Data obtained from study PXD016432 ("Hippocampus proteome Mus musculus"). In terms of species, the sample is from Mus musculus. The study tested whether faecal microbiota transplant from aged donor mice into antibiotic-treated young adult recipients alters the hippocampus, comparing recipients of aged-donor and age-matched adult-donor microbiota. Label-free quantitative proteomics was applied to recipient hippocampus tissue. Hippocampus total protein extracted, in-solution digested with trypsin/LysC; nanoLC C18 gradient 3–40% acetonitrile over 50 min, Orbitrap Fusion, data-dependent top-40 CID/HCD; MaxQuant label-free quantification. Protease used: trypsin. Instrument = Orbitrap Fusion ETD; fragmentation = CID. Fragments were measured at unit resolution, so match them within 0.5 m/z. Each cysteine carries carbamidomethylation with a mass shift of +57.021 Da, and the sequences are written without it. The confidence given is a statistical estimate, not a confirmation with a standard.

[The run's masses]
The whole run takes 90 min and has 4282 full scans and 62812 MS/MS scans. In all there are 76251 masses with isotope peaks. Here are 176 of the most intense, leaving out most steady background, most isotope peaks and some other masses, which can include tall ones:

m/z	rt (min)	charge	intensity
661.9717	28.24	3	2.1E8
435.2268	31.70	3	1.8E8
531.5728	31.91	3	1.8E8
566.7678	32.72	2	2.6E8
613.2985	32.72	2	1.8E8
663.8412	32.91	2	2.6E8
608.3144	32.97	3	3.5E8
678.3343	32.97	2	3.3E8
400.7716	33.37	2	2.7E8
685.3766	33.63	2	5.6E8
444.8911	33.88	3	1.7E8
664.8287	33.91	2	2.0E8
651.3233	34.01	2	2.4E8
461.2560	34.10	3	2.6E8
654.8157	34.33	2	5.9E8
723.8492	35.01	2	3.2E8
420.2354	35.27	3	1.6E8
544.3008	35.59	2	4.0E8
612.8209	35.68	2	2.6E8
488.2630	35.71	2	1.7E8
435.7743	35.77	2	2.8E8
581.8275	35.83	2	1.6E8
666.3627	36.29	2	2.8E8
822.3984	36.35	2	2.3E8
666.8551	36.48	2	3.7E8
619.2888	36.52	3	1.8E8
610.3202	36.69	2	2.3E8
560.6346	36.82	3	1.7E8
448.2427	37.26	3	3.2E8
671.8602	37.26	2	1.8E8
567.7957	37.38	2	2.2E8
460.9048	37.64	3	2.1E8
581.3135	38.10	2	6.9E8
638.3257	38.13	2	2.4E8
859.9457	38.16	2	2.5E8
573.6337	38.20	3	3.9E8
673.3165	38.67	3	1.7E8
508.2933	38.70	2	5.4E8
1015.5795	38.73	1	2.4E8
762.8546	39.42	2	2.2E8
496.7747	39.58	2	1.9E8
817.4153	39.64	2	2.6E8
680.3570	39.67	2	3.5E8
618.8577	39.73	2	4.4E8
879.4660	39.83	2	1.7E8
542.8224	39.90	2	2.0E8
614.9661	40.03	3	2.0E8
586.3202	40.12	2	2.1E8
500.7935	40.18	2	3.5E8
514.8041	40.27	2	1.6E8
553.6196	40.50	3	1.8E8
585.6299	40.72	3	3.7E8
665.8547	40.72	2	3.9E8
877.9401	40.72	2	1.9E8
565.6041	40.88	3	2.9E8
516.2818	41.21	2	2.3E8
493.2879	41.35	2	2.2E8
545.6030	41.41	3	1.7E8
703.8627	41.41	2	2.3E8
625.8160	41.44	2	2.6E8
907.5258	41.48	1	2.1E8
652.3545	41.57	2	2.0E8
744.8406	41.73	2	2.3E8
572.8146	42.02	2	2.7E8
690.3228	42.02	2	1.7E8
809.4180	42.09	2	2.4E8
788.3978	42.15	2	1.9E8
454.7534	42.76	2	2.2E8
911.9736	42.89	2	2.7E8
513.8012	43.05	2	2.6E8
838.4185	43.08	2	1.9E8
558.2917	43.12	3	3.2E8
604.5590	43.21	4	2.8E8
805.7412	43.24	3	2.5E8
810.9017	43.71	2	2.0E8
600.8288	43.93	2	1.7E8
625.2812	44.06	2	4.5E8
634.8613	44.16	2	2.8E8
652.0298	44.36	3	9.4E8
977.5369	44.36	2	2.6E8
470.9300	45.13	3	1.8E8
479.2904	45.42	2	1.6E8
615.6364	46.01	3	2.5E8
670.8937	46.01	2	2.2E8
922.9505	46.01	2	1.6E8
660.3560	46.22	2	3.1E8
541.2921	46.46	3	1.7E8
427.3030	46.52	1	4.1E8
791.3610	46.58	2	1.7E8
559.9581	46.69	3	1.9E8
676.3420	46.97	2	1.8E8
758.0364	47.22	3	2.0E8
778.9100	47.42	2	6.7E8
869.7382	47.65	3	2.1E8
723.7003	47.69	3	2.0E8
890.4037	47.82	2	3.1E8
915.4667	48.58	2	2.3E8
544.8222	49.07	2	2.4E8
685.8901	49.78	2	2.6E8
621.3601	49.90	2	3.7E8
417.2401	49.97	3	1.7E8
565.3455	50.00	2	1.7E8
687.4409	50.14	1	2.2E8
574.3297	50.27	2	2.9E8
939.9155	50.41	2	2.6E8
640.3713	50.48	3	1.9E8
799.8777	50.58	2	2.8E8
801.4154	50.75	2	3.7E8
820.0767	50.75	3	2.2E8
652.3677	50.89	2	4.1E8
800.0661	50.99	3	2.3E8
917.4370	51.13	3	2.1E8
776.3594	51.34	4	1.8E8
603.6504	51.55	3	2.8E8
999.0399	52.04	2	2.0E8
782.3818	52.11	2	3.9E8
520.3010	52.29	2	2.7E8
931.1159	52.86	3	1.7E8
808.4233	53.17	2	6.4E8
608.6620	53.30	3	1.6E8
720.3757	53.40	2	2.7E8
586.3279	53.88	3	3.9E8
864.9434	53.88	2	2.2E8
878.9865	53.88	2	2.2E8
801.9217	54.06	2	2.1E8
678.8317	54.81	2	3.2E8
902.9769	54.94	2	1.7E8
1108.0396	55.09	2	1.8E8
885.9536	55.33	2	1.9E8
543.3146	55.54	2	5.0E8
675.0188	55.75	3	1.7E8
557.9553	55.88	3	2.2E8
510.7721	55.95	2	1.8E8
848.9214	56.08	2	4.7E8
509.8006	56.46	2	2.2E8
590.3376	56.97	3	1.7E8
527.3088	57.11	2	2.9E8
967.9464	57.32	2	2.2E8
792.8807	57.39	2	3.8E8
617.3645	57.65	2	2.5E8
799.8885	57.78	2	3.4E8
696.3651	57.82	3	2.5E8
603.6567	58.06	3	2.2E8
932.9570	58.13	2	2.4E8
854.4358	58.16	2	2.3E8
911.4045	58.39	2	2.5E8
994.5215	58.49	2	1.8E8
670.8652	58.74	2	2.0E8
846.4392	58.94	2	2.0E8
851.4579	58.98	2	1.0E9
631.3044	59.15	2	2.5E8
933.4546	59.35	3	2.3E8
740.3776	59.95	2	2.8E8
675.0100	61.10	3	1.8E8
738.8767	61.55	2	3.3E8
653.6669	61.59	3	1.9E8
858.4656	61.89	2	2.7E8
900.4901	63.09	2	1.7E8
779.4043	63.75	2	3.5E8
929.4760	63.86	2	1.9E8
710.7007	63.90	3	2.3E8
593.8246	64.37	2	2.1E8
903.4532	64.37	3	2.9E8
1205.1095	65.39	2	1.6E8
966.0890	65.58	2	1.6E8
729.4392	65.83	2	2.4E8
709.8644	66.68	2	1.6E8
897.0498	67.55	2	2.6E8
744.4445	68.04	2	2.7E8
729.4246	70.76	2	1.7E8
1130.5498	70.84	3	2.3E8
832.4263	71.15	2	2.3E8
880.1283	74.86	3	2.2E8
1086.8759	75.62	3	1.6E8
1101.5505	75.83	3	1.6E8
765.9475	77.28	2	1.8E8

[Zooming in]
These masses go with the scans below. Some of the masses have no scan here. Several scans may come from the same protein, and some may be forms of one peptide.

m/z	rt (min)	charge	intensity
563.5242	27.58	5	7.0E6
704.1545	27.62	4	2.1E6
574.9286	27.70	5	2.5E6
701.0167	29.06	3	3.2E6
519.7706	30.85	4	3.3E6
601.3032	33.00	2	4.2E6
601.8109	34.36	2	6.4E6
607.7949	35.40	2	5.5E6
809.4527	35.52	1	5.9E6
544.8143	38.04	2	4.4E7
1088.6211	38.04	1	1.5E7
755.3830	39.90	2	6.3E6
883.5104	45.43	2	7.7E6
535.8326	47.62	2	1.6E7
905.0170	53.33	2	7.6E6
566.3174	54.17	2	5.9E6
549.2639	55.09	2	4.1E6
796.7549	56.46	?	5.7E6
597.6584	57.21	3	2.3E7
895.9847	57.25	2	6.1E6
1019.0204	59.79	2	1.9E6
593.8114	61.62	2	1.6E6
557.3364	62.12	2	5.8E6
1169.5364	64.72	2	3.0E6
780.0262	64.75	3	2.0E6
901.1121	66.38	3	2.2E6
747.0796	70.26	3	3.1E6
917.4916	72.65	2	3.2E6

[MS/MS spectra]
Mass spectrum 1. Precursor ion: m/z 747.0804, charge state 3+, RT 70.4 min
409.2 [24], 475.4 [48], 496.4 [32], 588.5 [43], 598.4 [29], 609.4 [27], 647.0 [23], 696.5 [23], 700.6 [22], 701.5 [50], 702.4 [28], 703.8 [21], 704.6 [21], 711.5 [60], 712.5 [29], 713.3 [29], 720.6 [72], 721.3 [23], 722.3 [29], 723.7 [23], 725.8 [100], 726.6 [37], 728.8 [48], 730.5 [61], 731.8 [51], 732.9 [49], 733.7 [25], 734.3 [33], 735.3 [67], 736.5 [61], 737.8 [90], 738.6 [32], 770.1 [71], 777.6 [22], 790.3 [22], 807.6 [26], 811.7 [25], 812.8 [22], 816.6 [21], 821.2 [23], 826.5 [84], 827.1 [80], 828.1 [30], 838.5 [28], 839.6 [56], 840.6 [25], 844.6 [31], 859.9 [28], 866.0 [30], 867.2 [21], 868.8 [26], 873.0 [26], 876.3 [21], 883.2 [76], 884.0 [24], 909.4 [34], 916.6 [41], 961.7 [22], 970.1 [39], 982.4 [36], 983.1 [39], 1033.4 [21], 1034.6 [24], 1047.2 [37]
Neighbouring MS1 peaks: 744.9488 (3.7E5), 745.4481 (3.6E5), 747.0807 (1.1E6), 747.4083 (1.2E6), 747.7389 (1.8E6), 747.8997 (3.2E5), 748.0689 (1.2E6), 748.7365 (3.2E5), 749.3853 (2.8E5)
Fragment ions: 475.4 is y4, 588.5 is y5 +L, 701.5 is y6 +I, 1034.6 is y19^2+, 598.4 is b5, 711.5 is b6 +L, 839.6 is b7 +Q, 720.6 is b13^2+, 770.1 is b14^2+ +V, 826.5 is b15^2+ +I, 883.2 is b16^2+ +L, 1047.2 is b19^2+ +QAE, 647.0 is b12-H2O^2+, 702.4 is y6 13C, 712.5 is b6 13C, 840.6 is b7 13C
Candidate: (carb)-KLEALLQGGEVEEVILQAEK [0.75]; something unlisted [0.25]

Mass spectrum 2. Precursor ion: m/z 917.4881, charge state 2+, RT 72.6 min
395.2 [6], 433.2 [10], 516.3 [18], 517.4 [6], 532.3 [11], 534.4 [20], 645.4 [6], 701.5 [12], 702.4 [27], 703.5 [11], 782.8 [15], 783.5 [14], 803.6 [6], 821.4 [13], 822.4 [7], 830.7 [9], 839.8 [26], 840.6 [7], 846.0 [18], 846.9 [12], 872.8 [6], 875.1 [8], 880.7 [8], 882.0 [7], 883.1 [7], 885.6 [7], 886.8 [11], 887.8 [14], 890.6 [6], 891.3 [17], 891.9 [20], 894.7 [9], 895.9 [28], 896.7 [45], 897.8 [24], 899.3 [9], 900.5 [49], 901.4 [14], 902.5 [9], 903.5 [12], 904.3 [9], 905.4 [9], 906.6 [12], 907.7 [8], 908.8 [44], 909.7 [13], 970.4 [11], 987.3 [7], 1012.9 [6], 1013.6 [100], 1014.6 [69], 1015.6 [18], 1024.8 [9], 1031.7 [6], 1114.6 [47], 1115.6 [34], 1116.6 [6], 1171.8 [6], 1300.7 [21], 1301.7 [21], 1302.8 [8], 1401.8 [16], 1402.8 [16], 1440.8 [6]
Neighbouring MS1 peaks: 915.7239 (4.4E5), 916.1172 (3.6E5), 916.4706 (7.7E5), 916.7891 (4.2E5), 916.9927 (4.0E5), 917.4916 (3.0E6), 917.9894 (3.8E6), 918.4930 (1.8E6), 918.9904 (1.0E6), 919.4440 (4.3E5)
Fragment ions: 395.2 is y3 +YGR, 532.3 is y4 +H, 645.4 is y5 +L, 1013.6 is y9, 1114.6 is y10 +T, 1300.7 is y11 +W, 1401.8 is y12 +T, 701.5 is y12^2+, 839.8 is y14^2+ +LY, 433.2 is b3 +(carb)-ILY, 534.4 is b4 +T, 821.4 is b6 +WT, 1302.8 is b11, 516.3 is b4-H2O, 702.4 is b5-H2O, 803.6 is b6-H2O, 900.5 is b7-H2O, 1171.8 is b10-H2O, 890.6 is a7, 830.7 is b14^2+ or y14-H2O^2+, 908.8 is p-H2O^2+, 703.5 is b5-H2O 13C, 822.4 is b6 13C, 901.4 is b7-H2O 13C, 1014.6 is y9 13C, 1115.6 is y10 13C, 1301.7 is y11 13C, 1402.8 is y12 13C
Candidate: (carb)-ILYTWTPGTLLHYGR [0.80]; something unlisted [0.20]

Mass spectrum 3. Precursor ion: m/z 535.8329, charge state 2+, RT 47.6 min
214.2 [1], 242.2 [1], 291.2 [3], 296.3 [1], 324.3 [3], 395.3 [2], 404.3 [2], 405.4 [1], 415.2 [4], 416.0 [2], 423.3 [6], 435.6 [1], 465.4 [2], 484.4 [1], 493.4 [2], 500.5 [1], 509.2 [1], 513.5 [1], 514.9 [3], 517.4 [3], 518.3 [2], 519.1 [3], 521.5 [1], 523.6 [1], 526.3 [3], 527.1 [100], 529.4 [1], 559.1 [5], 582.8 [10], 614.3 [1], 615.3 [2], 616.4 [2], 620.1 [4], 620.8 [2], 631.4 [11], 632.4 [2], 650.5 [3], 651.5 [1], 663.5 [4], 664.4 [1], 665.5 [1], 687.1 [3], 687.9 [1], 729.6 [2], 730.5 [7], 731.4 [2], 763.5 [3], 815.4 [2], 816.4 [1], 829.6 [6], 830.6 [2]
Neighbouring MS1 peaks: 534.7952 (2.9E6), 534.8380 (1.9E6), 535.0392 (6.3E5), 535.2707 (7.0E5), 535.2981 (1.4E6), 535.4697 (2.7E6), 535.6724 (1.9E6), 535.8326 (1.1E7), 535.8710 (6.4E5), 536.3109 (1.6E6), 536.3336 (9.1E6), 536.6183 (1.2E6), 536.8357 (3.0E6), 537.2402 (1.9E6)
Fragment ions: 291.2 is y3 +GSK, 404.3 is y4 +L, 517.4 is y5 +L, 631.4 is y6 +N, 730.5 is y7 +V, 829.6 is y8 +V, 415.2 is y8^2+, 324.3 is b3-NH3, 423.3 is b4-NH3, 650.5 is b6-NH3, 763.5 is b7-NH3, 526.3 is a5, 527.1 is p-H2O^2+, 632.4 is y6 13C, 651.5 is b6-NH3 13C, 731.4 is y7 13C, 830.6 is y8 13C
Candidate: QIVVNLLGSK [0.99]

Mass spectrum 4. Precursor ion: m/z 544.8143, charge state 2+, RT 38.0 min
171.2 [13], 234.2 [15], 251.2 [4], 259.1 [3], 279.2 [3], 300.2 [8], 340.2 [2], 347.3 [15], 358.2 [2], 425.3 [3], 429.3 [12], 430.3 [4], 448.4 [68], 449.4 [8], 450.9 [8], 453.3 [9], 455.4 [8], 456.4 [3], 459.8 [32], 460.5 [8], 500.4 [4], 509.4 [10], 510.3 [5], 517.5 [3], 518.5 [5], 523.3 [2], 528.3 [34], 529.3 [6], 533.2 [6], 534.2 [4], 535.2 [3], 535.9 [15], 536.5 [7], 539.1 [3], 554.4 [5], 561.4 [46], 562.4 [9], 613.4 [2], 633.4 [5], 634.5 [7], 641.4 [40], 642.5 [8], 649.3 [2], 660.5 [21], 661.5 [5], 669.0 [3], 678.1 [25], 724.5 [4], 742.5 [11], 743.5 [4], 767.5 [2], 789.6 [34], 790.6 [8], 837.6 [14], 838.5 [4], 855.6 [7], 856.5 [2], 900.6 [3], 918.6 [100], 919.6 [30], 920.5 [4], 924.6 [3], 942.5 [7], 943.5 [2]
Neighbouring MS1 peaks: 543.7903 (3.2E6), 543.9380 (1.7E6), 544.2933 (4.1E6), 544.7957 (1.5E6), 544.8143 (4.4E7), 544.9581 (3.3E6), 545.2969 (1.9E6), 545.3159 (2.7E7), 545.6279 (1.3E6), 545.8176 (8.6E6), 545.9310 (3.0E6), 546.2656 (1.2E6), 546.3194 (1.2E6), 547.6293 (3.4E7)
Fragment ions: 234.2 is y2 +SK, 347.3 is y3 +I, 448.4 is y4 +T, 561.4 is y5 +I, 660.5 is y6 +V, 789.6 is y7 +E, 918.6 is y8 +E, 459.8 is y8^2+, 509.4 is y9^2+ +V, 171.2 is b2 +AV, 300.2 is b3 +E, 429.3 is b4 +E, 528.3 is b5 +V, 641.4 is b6 +I, 742.5 is b7 +T, 855.6 is b8 +I, 942.5 is b9 +S, 900.6 is y8-H2O, 450.9 is y8-H2O^2+, 724.5 is b7-H2O, 837.6 is b8-H2O, 924.6 is b9-H2O, 613.4 is a6, 535.9 is p-H2O^2+, 449.4 is y4 13C, 529.3 is b5 13C, 562.4 is y5 13C, 661.5 is y6 13C, 743.5 is b7 13C, 790.6 is y7 13C, 838.5 is b8-H2O 13C, 856.5 is b8 13C, 919.6 is y8 13C, 943.5 is b9 13C
Candidate: AVEEVITISK [0.99]

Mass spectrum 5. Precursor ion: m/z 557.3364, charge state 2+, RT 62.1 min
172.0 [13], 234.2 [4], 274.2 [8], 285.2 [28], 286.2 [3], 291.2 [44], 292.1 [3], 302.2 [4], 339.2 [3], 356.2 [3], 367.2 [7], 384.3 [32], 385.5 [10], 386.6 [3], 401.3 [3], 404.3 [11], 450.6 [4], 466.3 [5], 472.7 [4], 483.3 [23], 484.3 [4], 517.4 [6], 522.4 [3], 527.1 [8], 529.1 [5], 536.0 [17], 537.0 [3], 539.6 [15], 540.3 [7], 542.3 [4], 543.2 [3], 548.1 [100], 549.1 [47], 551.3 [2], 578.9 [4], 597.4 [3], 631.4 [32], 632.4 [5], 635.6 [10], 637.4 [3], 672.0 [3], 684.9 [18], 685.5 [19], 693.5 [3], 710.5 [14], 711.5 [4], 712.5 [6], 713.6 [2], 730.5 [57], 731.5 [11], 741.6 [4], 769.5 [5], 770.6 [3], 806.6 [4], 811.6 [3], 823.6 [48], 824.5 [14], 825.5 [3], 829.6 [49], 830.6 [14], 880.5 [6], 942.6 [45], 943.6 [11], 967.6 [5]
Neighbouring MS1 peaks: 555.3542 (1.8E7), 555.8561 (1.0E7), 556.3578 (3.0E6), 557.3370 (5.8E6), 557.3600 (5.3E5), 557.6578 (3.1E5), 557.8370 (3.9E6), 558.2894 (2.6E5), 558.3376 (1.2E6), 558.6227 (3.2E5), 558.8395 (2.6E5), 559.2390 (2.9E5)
Against scan 3, this peptide measures about 43.01 Da heavier. Recurring here: that scan's y3, y4, y5, y6, y7 and y8.
Fragment ions: 234.2 is y2 +SK, 291.2 is y3 +G, 404.3 is y4 +L, 517.4 is y5 +L, 631.4 is y6 +N, 730.5 is y7 +V, 829.6 is y8 +V, 942.6 is y9 +I, 172.0 is b1 +(carb)-Q, 285.2 is b2 +I, 384.3 is b3 +V, 483.3 is b4 +V, 597.4 is b5 +N, 710.5 is b6 +L, 823.6 is b7 +L, 880.5 is b8 +G, 967.6 is b9 +S, 274.2 is y3-NH3, 712.5 is y7-H2O, 811.6 is y8-H2O, 367.2 is b3-NH3, 466.3 is b4-NH3, 693.5 is b6-NH3, 806.6 is b7-NH3, 356.2 is a3, 548.1 is p-H2O^2+, 385.5 is b3 13C, 484.3 is b4 13C, 632.4 is y6 13C, 711.5 is b6 13C, 713.6 is y7-H2O 13C, 731.5 is y7 13C, 824.5 is b7 13C, 830.6 is y8 13C, 943.6 is y9 13C
Candidate: (carb)-QIVVNLLGSK [0.90]

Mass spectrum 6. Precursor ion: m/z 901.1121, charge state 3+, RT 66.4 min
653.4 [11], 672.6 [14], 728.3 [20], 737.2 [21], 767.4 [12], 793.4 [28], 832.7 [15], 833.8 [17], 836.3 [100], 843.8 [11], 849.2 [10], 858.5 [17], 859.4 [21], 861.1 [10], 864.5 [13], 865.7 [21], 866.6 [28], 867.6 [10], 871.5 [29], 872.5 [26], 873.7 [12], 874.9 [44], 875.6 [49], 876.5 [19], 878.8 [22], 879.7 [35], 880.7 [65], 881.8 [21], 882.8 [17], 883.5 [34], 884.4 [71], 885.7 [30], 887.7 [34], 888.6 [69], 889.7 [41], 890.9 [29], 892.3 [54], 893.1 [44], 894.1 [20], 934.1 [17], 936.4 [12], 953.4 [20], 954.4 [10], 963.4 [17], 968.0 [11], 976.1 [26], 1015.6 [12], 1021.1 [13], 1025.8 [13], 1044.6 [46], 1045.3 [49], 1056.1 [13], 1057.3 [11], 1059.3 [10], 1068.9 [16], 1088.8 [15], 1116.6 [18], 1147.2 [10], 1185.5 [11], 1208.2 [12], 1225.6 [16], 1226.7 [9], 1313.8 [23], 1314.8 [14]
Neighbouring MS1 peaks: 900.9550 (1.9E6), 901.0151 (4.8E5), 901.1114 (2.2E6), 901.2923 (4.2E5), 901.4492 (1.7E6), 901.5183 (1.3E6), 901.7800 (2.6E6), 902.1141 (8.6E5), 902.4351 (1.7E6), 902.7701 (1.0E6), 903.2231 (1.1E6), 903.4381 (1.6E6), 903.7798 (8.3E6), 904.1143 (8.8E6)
Fragment ions: 653.4 is y5, 767.4 is y6 +N, 953.4 is y7 +W, 672.6 is b12^2+, 737.2 is b13^2+ +E, 874.9 is b15^2+ +LY, 968.0 is b16^2+ +W, 936.4 is y7-NH3, 793.4 is y12^2+ or b14^2+, 1116.6 is y8 or b10, 954.4 is y7 13C
Candidate: (carb)-GIIQHAPNLENIELYWNSYNNR [0.35]; something unlisted [0.65]

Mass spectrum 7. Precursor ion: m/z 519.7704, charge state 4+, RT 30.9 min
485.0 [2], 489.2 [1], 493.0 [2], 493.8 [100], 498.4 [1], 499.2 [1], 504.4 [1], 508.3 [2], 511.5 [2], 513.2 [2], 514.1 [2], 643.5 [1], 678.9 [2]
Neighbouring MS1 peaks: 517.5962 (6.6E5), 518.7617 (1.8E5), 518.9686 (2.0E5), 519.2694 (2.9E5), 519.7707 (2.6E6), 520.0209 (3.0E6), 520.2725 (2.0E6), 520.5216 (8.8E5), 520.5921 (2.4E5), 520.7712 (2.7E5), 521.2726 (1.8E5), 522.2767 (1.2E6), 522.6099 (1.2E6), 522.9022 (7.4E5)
Fragment ions: none made
Candidate: EHLNYWYTLKAYYLAK [0.60]; something unlisted [0.40]

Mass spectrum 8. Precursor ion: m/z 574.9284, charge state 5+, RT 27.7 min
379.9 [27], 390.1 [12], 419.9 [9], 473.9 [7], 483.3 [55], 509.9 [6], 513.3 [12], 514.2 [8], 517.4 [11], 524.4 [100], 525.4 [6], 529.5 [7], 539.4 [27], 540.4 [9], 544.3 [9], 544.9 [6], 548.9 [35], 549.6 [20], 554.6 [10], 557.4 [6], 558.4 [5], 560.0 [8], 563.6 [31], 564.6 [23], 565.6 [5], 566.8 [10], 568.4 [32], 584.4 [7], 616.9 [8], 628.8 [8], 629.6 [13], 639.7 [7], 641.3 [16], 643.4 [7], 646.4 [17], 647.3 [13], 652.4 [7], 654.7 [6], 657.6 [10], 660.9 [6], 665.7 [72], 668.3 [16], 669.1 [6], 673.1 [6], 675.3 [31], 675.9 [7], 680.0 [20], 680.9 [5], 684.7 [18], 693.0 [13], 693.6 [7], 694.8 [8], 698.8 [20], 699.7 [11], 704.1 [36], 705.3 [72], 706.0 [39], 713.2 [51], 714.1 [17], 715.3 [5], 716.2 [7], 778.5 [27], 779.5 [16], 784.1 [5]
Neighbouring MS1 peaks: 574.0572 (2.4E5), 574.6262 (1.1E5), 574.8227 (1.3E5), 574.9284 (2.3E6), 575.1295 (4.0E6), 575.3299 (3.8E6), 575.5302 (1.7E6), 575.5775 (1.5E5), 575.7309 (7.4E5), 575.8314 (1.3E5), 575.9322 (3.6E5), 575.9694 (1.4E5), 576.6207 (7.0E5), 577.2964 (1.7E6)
Fragment ions: none made
Candidate: unassigned

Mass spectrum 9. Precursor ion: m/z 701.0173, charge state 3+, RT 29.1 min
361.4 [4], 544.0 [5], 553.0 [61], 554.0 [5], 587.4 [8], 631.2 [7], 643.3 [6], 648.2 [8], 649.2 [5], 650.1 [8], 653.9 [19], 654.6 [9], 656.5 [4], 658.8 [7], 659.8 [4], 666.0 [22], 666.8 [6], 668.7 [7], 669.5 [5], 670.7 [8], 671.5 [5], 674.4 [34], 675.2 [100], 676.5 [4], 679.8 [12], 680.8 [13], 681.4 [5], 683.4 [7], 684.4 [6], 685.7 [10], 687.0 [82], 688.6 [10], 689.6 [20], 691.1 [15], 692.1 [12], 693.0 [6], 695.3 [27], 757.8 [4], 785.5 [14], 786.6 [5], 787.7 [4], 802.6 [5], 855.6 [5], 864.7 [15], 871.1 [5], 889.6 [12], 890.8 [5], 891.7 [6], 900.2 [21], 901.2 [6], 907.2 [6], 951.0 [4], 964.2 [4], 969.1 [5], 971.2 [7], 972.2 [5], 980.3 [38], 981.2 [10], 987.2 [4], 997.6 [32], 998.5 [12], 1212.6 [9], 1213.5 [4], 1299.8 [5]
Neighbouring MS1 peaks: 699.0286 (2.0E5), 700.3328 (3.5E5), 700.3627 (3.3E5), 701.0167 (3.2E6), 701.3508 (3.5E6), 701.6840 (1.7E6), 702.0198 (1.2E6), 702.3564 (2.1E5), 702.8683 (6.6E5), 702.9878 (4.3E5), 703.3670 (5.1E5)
Fragment ions: 361.4 is y3 +TLK, 674.4 is y6 +PSE, 802.6 is y7 +K, 889.6 is y8 +S, 553.0 is y10^2+ +SQ, 864.7 is y16^2+, 900.2 is y17^2+ +A, 980.3 is y18^2+ +C, 653.9 is y18^3+, 587.4 is b5, 785.5 is b7 +PT, 997.6 is b9 +PD, 1212.6 is b11 +SQ, 871.1 is b16^2+, 969.1 is b18-H2O^2+, 650.1 is y12-H2O^2+ or b12^2+, 695.3 is p-H2O^3+, 786.6 is b7 13C, 890.8 is y8 13C, 998.5 is b9 13C, 1213.5 is b11 13C
Candidate: (carb)-VCAGRPTPDSQSKPSETLK [0.90]

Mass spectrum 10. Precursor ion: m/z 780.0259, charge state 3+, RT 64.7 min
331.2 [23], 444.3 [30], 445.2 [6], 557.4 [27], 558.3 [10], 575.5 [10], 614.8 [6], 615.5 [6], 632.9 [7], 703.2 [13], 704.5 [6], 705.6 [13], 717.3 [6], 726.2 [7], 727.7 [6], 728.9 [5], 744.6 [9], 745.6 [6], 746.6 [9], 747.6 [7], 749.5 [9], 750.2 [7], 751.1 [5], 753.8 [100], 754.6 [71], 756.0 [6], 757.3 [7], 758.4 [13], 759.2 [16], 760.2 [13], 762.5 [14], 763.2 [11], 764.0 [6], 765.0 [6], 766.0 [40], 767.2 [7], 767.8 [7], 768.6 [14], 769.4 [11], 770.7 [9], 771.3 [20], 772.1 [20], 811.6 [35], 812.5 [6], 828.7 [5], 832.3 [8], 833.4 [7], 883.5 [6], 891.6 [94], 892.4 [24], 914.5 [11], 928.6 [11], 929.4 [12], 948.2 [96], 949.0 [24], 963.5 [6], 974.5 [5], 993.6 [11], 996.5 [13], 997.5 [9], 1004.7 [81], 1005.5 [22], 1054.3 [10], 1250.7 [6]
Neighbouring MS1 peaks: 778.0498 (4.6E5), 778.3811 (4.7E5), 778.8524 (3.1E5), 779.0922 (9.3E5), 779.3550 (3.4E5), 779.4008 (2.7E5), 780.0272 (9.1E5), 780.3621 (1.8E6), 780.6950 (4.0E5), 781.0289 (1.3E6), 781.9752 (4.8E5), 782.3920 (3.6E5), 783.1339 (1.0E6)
Fragment ions: 575.5 is y9^2+, 705.6 is y11^2+ +PY, 753.8 is y12^2+ +P, 811.6 is y13^2+ +D, 891.6 is y14^2+ +C, 948.2 is y15^2+ +L, 1004.7 is y16^2+ +L, 1054.3 is y17^2+ +V, 703.2 is y17^3+, 331.2 is b3 +(carb)-GMV, 444.3 is b4 +L, 557.4 is b5 +L, 717.3 is b6 +C, 832.3 is b7 +D, 929.4 is b8 +P, 445.2 is b4 13C, 558.3 is b5 13C
Candidate: (carb)-GMVLLCDPPYHFPDDLSYR [0.85]; something unlisted [0.15]

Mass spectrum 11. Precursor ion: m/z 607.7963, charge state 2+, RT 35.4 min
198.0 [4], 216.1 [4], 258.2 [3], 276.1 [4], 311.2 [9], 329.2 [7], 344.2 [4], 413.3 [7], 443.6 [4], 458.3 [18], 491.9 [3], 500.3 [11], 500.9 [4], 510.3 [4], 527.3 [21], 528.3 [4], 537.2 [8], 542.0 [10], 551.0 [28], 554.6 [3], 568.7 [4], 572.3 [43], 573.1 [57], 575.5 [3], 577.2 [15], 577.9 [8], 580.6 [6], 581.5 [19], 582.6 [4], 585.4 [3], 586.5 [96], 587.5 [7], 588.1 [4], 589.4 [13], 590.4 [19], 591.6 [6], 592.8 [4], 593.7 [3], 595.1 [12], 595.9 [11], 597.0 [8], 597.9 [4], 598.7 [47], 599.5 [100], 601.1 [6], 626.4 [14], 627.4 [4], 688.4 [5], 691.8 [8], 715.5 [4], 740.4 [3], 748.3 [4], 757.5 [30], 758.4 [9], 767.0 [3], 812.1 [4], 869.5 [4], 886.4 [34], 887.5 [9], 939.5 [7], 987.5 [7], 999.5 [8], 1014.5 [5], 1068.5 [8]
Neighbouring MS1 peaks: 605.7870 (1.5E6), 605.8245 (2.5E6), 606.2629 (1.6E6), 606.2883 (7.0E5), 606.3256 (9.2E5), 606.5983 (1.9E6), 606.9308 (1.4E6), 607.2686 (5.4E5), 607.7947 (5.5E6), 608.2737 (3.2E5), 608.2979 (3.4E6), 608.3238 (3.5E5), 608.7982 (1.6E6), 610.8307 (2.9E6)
Fragment ions: 413.3 is y3 +HEK, 527.3 is y4 +N, 626.4 is y5 +V, 757.5 is y6 +M, 886.4 is y7 +E, 999.5 is y8 +L, 500.3 is y8^2+, 551.0 is y9^2+ +T, 216.1 is b2 +(carb)-AT, 329.2 is b3 +L, 458.3 is b4 +E, 589.4 is b5 +M, 688.4 is b6 +V, 939.5 is b8 +NH, 1068.5 is b9 +E, 258.2 is y2-H2O, 510.3 is y4-NH3, 740.4 is y6-NH3, 869.5 is y7-NH3, 542.0 is y9-H2O^2+, 311.2 is b3-H2O, 598.7 is p-H2O^2+, 528.3 is y4 13C, 627.4 is y5 13C, 758.4 is y6 13C, 887.5 is y7 13C
Candidate: (carb)-ATLEMVNHEK [0.85]; something unlisted [0.15]

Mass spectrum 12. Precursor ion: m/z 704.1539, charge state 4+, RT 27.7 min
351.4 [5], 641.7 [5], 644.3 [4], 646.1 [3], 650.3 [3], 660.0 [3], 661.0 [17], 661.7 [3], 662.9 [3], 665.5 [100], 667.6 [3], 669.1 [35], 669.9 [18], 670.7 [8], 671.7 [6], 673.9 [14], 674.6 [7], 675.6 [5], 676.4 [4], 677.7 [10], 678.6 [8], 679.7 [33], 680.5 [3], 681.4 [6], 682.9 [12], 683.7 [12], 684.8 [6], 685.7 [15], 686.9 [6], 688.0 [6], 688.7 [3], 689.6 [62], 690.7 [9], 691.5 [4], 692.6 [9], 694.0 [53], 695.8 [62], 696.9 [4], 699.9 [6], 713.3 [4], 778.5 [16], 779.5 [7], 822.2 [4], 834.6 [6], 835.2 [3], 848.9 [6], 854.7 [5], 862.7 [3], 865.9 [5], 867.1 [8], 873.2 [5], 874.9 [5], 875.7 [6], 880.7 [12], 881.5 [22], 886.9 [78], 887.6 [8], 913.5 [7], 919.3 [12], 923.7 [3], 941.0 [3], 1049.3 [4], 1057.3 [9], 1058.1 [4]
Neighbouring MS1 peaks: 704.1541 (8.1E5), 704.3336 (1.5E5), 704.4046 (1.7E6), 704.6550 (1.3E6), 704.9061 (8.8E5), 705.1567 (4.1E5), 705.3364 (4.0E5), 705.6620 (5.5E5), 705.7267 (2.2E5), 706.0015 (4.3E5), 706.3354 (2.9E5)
Fragment ions: 681.4 is y7, 778.5 is y8 +P, 923.7 is y18^2+, 1057.3 is y21^2+ +PVA, 886.9 is y26^3+, 695.8 is b13^2+, 679.7 is b19^3+, 880.7 is b26^3+ or y26-H2O^3+
Candidate: RPPPPRPVAPPARPAPPQRPPPPSGAR [0.90]

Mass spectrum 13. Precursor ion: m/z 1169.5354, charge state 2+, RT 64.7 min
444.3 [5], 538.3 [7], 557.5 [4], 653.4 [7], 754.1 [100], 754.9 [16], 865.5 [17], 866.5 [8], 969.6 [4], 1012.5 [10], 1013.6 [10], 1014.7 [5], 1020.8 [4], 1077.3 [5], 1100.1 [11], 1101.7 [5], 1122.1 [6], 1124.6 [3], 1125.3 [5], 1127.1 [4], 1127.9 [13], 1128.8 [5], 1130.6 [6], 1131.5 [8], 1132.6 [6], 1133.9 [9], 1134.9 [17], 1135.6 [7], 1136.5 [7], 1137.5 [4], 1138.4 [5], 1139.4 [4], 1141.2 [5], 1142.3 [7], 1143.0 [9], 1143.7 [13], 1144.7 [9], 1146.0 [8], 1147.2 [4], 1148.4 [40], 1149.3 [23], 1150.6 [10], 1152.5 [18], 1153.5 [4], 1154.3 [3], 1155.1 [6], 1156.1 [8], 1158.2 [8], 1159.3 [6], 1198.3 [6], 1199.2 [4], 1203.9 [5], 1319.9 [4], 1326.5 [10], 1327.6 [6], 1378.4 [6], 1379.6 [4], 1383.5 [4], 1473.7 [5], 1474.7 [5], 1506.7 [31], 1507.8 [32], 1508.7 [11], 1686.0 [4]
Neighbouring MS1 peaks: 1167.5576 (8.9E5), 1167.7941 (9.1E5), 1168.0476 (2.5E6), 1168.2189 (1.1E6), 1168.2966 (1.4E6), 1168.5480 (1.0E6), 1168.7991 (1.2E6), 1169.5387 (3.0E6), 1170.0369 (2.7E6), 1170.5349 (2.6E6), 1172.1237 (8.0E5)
Fragment ions: 538.3 is y4, 653.4 is y5 +D, 865.5 is y7 +PD, 1012.5 is y8 +F, 1506.7 is y12, 754.1 is y12^2+, 444.3 is b4, 557.5 is b5 +L, 1326.5 is b11, 1473.7 is b12 +F, 1686.0 is b14 +PD, 1131.5 is y9-H2O, 866.5 is y7 13C, 1327.6 is b11 13C, 1474.7 is b12 13C, 1507.8 is y12 13C
Candidate: (carb)-GMVLLCDPPYHFPDDLSYR [0.35]; something unlisted [0.65]

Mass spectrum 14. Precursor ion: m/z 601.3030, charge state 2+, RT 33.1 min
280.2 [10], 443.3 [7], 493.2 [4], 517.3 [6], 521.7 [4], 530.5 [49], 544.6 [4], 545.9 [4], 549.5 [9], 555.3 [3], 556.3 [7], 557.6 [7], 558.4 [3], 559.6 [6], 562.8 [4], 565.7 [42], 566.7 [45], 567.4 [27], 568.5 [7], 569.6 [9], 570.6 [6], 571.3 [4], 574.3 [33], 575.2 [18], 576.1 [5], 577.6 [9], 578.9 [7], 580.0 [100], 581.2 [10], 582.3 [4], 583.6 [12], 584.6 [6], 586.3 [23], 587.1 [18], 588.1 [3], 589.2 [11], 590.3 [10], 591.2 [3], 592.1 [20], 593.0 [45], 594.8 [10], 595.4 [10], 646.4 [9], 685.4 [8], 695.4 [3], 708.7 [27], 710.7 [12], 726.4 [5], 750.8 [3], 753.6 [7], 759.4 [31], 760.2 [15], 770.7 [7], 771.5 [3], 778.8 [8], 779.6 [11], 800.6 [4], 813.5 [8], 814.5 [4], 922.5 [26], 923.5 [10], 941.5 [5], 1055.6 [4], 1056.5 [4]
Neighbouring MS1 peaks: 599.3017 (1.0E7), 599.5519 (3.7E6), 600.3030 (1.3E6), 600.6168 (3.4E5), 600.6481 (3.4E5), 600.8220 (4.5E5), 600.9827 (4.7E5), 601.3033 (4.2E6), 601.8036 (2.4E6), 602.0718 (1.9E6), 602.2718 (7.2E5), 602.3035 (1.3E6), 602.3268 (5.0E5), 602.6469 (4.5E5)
Fragment ions: 517.3 is y4, 646.4 is y5 +E, 759.4 is y6 +L, 922.5 is y7 +Y, 530.5 is y8^2+ +H, 280.2 is b2 +(carb)-VH, 443.3 is b3 +Y, 556.3 is b4 +L, 685.4 is b5 +E, 813.5 is b6 +Q, 941.5 is b7 +Q, 1055.6 is b8 +N, 814.5 is b6 13C
Candidate: (carb)-VHYLEQQNK [0.85]; something unlisted [0.15]

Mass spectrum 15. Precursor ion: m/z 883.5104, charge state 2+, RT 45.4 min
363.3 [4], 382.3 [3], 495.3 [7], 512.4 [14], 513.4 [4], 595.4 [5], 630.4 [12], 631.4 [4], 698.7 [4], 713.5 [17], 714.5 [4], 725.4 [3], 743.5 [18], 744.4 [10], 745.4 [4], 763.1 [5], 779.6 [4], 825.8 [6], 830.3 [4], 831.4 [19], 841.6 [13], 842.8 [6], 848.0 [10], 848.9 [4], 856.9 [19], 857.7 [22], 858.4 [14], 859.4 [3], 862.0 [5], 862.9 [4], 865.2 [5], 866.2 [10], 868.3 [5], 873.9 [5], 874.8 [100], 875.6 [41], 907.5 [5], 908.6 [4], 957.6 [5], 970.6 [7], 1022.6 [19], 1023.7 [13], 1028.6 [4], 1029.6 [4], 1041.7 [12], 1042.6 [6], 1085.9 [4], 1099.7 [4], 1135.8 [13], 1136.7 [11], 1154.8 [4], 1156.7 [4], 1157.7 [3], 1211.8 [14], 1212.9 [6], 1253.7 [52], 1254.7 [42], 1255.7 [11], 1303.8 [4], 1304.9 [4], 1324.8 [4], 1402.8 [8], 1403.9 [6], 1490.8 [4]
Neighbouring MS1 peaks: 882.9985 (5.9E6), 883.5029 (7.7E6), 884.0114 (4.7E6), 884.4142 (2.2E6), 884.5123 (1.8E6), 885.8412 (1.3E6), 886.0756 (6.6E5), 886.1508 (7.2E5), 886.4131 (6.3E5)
Fragment ions: 713.5 is y6, 841.6 is y7 +K, 970.6 is y8 +E, 1041.7 is y9 +A, 1154.8 is y10 +L, 1211.8 is y11 +G, 1324.8 is y12 +L, 698.7 is y13^2+ +A, 763.1 is y14^2+ +E, 725.4 is b7, 1490.8 is b14, 512.4 is y9-H2O^2+, 595.4 is b6-NH3, 779.6 is b8-NH3, 907.5 is b9-H2O, 874.8 is p-H2O^2+, 714.5 is y6 13C, 842.8 is y7 13C, 1042.6 is y9 13C, 1212.9 is y11 13C
Candidate: QLEALGLAEKPQLVTR [0.99]

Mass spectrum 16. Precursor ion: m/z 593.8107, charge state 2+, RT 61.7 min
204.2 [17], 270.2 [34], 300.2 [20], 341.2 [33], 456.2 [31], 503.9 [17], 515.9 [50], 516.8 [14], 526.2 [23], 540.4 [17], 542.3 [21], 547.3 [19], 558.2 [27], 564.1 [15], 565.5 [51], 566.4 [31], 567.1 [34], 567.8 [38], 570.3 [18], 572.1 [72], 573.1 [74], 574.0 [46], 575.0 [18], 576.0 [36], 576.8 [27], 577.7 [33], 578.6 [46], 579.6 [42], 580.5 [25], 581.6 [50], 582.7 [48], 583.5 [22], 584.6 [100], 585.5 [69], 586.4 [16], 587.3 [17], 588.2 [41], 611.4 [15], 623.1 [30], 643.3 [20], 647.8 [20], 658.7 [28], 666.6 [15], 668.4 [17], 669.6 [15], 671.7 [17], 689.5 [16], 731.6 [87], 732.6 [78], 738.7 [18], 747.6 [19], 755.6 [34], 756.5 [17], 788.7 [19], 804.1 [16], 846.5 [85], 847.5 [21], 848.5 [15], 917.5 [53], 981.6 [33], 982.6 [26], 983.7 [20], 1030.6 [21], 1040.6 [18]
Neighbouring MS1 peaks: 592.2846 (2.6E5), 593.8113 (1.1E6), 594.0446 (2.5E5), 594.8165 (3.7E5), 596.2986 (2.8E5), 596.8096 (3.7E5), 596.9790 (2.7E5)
Fragment ions: 731.6 is y6, 846.5 is y7 +D, 917.5 is y8 +A, 1030.6 is y9 +L, 515.9 is y9^2+, 270.2 is b2 +(carb)-IL, 341.2 is b3 +A, 456.2 is b4 +D, 1040.6 is b9, 584.6 is p-H2O^2+, 847.5 is y7 13C
Candidate: (carb)-ILADPLDQMK [0.80]; something unlisted [0.20]

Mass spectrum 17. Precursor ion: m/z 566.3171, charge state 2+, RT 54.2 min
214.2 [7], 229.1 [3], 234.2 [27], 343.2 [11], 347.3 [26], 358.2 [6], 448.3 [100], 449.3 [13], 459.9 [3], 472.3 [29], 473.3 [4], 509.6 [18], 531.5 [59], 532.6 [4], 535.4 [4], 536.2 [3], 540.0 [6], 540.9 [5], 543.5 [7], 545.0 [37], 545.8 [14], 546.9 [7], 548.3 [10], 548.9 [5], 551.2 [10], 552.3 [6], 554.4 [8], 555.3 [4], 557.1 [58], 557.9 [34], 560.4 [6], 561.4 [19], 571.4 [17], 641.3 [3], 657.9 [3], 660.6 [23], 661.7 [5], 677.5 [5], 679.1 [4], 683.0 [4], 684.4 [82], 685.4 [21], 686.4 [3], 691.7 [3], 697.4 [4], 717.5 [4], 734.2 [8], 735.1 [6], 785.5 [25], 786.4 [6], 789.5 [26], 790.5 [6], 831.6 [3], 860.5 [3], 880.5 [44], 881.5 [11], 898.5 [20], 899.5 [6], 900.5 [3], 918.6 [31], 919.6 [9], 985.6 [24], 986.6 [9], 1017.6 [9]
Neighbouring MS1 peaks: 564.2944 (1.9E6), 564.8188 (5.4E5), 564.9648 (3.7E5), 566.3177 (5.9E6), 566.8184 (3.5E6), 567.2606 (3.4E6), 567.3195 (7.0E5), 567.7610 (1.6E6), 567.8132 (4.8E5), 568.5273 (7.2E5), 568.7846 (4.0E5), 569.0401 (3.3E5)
Compared with scan 4, this peptide measures about 43.01 Da heavier. Shared peaks include that scan's y3, y4, y5, y6, y7, y8, y8^2+ and y9^2+. Shifted by that mass: scan 4's b2 to 214.2, b3 to 343.2, b4 to 472.3, b5 to 571.4, b6 to 684.4.
Fragment ions: 234.2 is y2 +SK, 347.3 is y3 +I, 448.3 is y4 +T, 561.4 is y5 +I, 660.6 is y6 +V, 789.5 is y7 +E, 918.6 is y8 +E, 459.9 is y8^2+, 1017.6 is y9 +V, 509.6 is y9^2+, 214.2 is b2 +(carb)-AV, 343.2 is b3 +E, 472.3 is b4 +E, 571.4 is b5 +V, 684.4 is b6 +I, 785.5 is b7 +T, 898.5 is b8 +I, 985.6 is b9 +S, 543.5 is y5-H2O, 880.5 is b8-H2O, 557.1 is p-H2O^2+, 449.3 is y4 13C, 473.3 is b4 13C, 661.7 is y6 13C, 685.4 is b6 13C, 786.4 is b7 13C, 790.5 is y7 13C, 881.5 is b8-H2O 13C, 899.5 is b8 13C, 919.6 is y8 13C, 986.6 is b9 13C
Candidate: (carb)-AVEEVITISK [0.90]

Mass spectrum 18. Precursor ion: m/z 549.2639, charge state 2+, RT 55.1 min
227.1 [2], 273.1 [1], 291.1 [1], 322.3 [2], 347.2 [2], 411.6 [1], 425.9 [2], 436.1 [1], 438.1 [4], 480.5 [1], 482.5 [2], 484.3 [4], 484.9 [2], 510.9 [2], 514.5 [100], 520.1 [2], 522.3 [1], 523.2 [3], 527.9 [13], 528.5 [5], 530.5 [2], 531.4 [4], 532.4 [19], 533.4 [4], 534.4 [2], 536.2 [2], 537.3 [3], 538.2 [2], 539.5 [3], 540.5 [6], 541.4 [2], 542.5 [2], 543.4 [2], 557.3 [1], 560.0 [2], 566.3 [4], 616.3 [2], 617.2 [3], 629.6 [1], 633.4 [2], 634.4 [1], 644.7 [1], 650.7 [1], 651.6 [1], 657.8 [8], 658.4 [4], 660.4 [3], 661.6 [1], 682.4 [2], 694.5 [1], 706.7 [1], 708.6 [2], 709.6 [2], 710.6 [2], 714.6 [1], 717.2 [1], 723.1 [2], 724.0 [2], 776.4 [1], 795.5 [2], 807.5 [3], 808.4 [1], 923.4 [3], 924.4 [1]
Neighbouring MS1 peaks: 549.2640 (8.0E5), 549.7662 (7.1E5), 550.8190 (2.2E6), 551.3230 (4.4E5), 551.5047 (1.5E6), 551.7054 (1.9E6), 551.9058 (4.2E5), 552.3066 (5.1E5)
Fragment ions: 532.4 is y4, 660.4 is y5 +Q, 807.5 is y6 +F, 484.3 is y7^2+ +C, 438.1 is b3 +(carb)-SCF, 566.3 is b4 +Q, 923.4 is b7 +PLF, 533.4 is y4 13C, 661.6 is y5 13C, 808.4 is y6 13C, 924.4 is b7 13C
Candidate: (carb)-SCFQPLFR [0.40]; something unlisted [0.60]

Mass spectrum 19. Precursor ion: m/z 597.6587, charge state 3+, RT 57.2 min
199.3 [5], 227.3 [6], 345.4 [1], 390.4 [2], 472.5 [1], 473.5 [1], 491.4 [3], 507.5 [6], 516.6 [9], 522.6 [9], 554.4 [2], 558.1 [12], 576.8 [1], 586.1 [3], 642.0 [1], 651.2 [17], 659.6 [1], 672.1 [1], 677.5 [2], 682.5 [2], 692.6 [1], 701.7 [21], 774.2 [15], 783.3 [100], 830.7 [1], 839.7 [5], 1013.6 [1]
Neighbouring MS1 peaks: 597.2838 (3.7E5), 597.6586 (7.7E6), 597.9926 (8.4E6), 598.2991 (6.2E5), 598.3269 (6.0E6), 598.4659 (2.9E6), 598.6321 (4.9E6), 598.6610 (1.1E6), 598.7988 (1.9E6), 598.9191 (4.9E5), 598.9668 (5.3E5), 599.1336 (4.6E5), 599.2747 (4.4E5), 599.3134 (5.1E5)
Fragment ions: 1013.6 is y9, 507.5 is y9^2+, 558.1 is y10^2+ +T, 651.2 is y11^2+ +W, 701.7 is y12^2+ +T, 783.3 is y13^2+ +Y, 522.6 is y13^3+, 839.7 is y14^2+ +L, 227.3 is b2 +IL, 390.4 is b3 +Y, 491.4 is b4 +T, 677.5 is b5 +W, 774.2 is y13-H2O^2+, 199.3 is a2
Candidate: ILYTWTPGTLLHYGR [0.90]

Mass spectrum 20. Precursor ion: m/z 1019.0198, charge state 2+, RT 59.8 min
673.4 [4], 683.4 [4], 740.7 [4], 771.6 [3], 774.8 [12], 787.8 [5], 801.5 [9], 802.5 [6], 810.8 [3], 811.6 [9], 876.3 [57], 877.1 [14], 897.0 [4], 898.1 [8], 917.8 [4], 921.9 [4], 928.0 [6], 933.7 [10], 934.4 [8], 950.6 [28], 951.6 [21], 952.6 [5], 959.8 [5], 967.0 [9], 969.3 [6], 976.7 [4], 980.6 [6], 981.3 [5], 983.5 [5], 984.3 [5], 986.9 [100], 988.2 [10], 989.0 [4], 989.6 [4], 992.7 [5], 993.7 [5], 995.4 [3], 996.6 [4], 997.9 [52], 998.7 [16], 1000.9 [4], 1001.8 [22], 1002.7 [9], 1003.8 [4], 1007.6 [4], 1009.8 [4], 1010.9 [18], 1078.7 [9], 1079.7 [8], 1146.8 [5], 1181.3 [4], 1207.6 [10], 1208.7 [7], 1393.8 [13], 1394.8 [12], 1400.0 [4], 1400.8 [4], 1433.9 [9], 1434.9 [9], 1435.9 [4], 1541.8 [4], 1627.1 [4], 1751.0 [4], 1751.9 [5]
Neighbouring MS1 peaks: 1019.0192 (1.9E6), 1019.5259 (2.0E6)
Fragment ions: 683.4 is y6, 950.6 is y9 +PGL, 1078.7 is y10 +Q, 1207.6 is y11 +E, 1393.8 is y12 +W, 1751.0 is y15 +PLF, 876.3 is y15^2+, 969.3 is y17^2+ +SV, 951.6 is y9 13C, 1079.7 is y10 13C, 1208.7 is y11 13C, 1394.8 is y12 13C
Candidate: (carb)-GSVPLFWEQPGLQVGSHR [0.40]; something unlisted [0.60]

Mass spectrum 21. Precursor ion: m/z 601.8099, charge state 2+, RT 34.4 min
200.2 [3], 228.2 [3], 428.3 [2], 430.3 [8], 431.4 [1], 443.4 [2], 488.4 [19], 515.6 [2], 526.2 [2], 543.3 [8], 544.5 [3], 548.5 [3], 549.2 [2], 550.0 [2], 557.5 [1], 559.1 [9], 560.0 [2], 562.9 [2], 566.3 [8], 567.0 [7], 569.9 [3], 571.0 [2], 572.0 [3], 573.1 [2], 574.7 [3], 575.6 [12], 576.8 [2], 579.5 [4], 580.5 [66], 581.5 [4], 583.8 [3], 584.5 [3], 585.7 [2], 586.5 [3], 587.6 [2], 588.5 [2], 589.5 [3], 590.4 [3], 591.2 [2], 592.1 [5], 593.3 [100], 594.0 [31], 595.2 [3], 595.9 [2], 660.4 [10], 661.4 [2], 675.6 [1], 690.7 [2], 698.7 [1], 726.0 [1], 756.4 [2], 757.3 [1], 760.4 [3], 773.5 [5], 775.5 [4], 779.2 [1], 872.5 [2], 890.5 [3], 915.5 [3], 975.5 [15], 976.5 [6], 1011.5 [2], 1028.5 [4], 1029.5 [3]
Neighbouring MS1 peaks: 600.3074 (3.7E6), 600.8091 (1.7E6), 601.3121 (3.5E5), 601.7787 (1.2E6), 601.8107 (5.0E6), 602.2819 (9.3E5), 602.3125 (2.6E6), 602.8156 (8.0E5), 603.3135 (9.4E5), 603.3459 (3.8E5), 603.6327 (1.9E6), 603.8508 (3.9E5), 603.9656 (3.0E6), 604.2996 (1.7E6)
Fragment ions: 430.3 is y4, 660.4 is y6 +TE, 775.5 is y7 +D, 890.5 is y8 +D, 543.3 is b4, 773.5 is b6 +TE, 915.5 is b8 +AA, 526.2 is b4-NH3, 756.4 is b6-NH3, 1011.5 is b9-NH3, 431.4 is y4 13C, 544.5 is b4 13C, 661.4 is y6 13C, 757.3 is b6-NH3 13C
Candidate: (carb)-LRDDTEAAIR [0.85]; something unlisted [0.15]

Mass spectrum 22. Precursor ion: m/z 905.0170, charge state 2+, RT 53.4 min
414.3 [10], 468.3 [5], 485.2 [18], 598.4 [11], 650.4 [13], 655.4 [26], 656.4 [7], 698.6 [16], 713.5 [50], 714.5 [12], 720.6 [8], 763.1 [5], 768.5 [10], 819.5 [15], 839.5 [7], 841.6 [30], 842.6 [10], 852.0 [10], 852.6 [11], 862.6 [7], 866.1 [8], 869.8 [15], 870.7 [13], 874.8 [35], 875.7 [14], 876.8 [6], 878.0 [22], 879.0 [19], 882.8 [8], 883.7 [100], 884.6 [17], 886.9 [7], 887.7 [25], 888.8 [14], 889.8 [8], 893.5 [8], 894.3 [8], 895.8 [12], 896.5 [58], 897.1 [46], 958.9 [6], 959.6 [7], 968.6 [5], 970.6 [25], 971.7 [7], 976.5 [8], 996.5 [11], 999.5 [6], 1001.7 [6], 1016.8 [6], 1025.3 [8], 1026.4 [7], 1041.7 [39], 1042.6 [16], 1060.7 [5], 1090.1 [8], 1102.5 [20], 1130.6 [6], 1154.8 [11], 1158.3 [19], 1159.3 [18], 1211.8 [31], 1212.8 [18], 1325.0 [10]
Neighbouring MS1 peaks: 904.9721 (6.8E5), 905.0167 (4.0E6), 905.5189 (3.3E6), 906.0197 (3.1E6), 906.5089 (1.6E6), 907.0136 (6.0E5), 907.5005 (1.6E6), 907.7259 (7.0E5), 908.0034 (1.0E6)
Against scan 15, the neutral mass is about 43.01 Da heavier. Shared peaks include scan 15's y7, y8, y9, y10, y11, y12, y13^2+ and y14^2+. Moved by the same mass: that scan's b7 to 768.5.
Fragment ions: 713.5 is y6, 841.6 is y7 +K, 970.6 is y8 +E, 1041.7 is y9 +A, 1154.8 is y10 +L, 1211.8 is y11 +G, 1325.0 is y12 +L, 698.6 is y13^2+ +A, 763.1 is y14^2+ +E, 819.5 is y15^2+ +L, 414.3 is b3 +(carb)-QLE, 485.2 is b4 +A, 598.4 is b5 +L, 655.4 is b6 +G, 768.5 is b7 +L, 839.5 is b8 +A, 968.6 is b9 +E, 468.3 is b4-NH3, 896.5 is p-H2O^2+, 656.4 is b6 13C, 714.5 is y6 13C, 842.6 is y7 13C, 971.7 is y8 13C, 1042.6 is y9 13C, 1212.8 is y11 13C
Candidate: (carb)-QLEALGLAEKPQLVTR [0.90]

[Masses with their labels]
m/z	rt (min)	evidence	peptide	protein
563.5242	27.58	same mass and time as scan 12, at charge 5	RPPPPRPVAPPARPAPPQRPPPPSGAR	Synj1
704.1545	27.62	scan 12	RPPPPRPVAPPARPAPPQRPPPPSGAR	Synj1
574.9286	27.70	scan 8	unknown	-
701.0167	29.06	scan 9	(carb)-VCAGRPTPDSQSKPSETLK	Synj1
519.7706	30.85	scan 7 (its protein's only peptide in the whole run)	EHLNYWYTLKAYYLAK (uncertain)	Abcg4, if the peptide is right (rests on one peptide)
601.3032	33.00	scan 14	(carb)-VHYLEQQNK	Nefm
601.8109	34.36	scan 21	(carb)-LRDDTEAAIR	Nefm
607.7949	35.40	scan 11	(carb)-ATLEMVNHEK	Nefm
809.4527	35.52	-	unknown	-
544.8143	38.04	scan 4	AVEEVITISK	Nefm
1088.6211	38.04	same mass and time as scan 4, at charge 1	AVEEVITISK	Nefm
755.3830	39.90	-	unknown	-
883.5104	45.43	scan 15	QLEALGLAEKPQLVTR	Synj1
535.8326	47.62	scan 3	QIVVNLLGSK	Synj1
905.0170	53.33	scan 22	(carb)-QLEALGLAEKPQLVTR	Synj1
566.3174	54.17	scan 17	(carb)-AVEEVITISK	Nefm
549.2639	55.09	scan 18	(carb)-SCFQPLFR (only a guess)	Ndrg2, if the peptide is right
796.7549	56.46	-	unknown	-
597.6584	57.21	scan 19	ILYTWTPGTLLHYGR	Synj1
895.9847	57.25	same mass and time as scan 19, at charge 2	ILYTWTPGTLLHYGR	Synj1
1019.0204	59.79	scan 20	(carb)-GSVPLFWEQPGLQVGSHR (only a guess)	Synj1, if the peptide is right
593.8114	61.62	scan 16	(carb)-ILADPLDQMK (uncertain)	Rtn1, if the peptide is right
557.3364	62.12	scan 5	(carb)-QIVVNLLGSK	Synj1
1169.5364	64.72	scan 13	(carb)-GMVLLCDPPYHFPDDLSYR (only a guess)	Cntn1, if the peptide is right
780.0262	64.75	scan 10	(carb)-GMVLLCDPPYHFPDDLSYR	Cntn1
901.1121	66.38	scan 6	(carb)-GIIQHAPNLENIELYWNSYNNR (only a guess)	Ndrg2, if the peptide is right
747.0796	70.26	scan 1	(carb)-KLEALLQGGEVEEVILQAEK (uncertain)	Ndufa5, if the peptide is right
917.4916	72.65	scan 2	(carb)-ILYTWTPGTLLHYGR (uncertain)	Synj1, if the peptide is right

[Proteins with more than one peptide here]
- Scans 3, 5, 9, 12, 15, 19 and 22: 5 peptides of Synaptojanin-1 (Synj1, Q8CHC4). These scans cover residues 296-305, 405-420, 837-851, 1104-1130 and 1211-1229 of its 1574 residues. Scans 2 and 20 may belong here too.
- Scans 4, 11, 14, 17 and 21: 4 peptides of Neurofilament medium polypeptide (Nefm, P08553). These scans cover residues 117-125, 157-166, 193-202 and 675-684 of its 848 residues.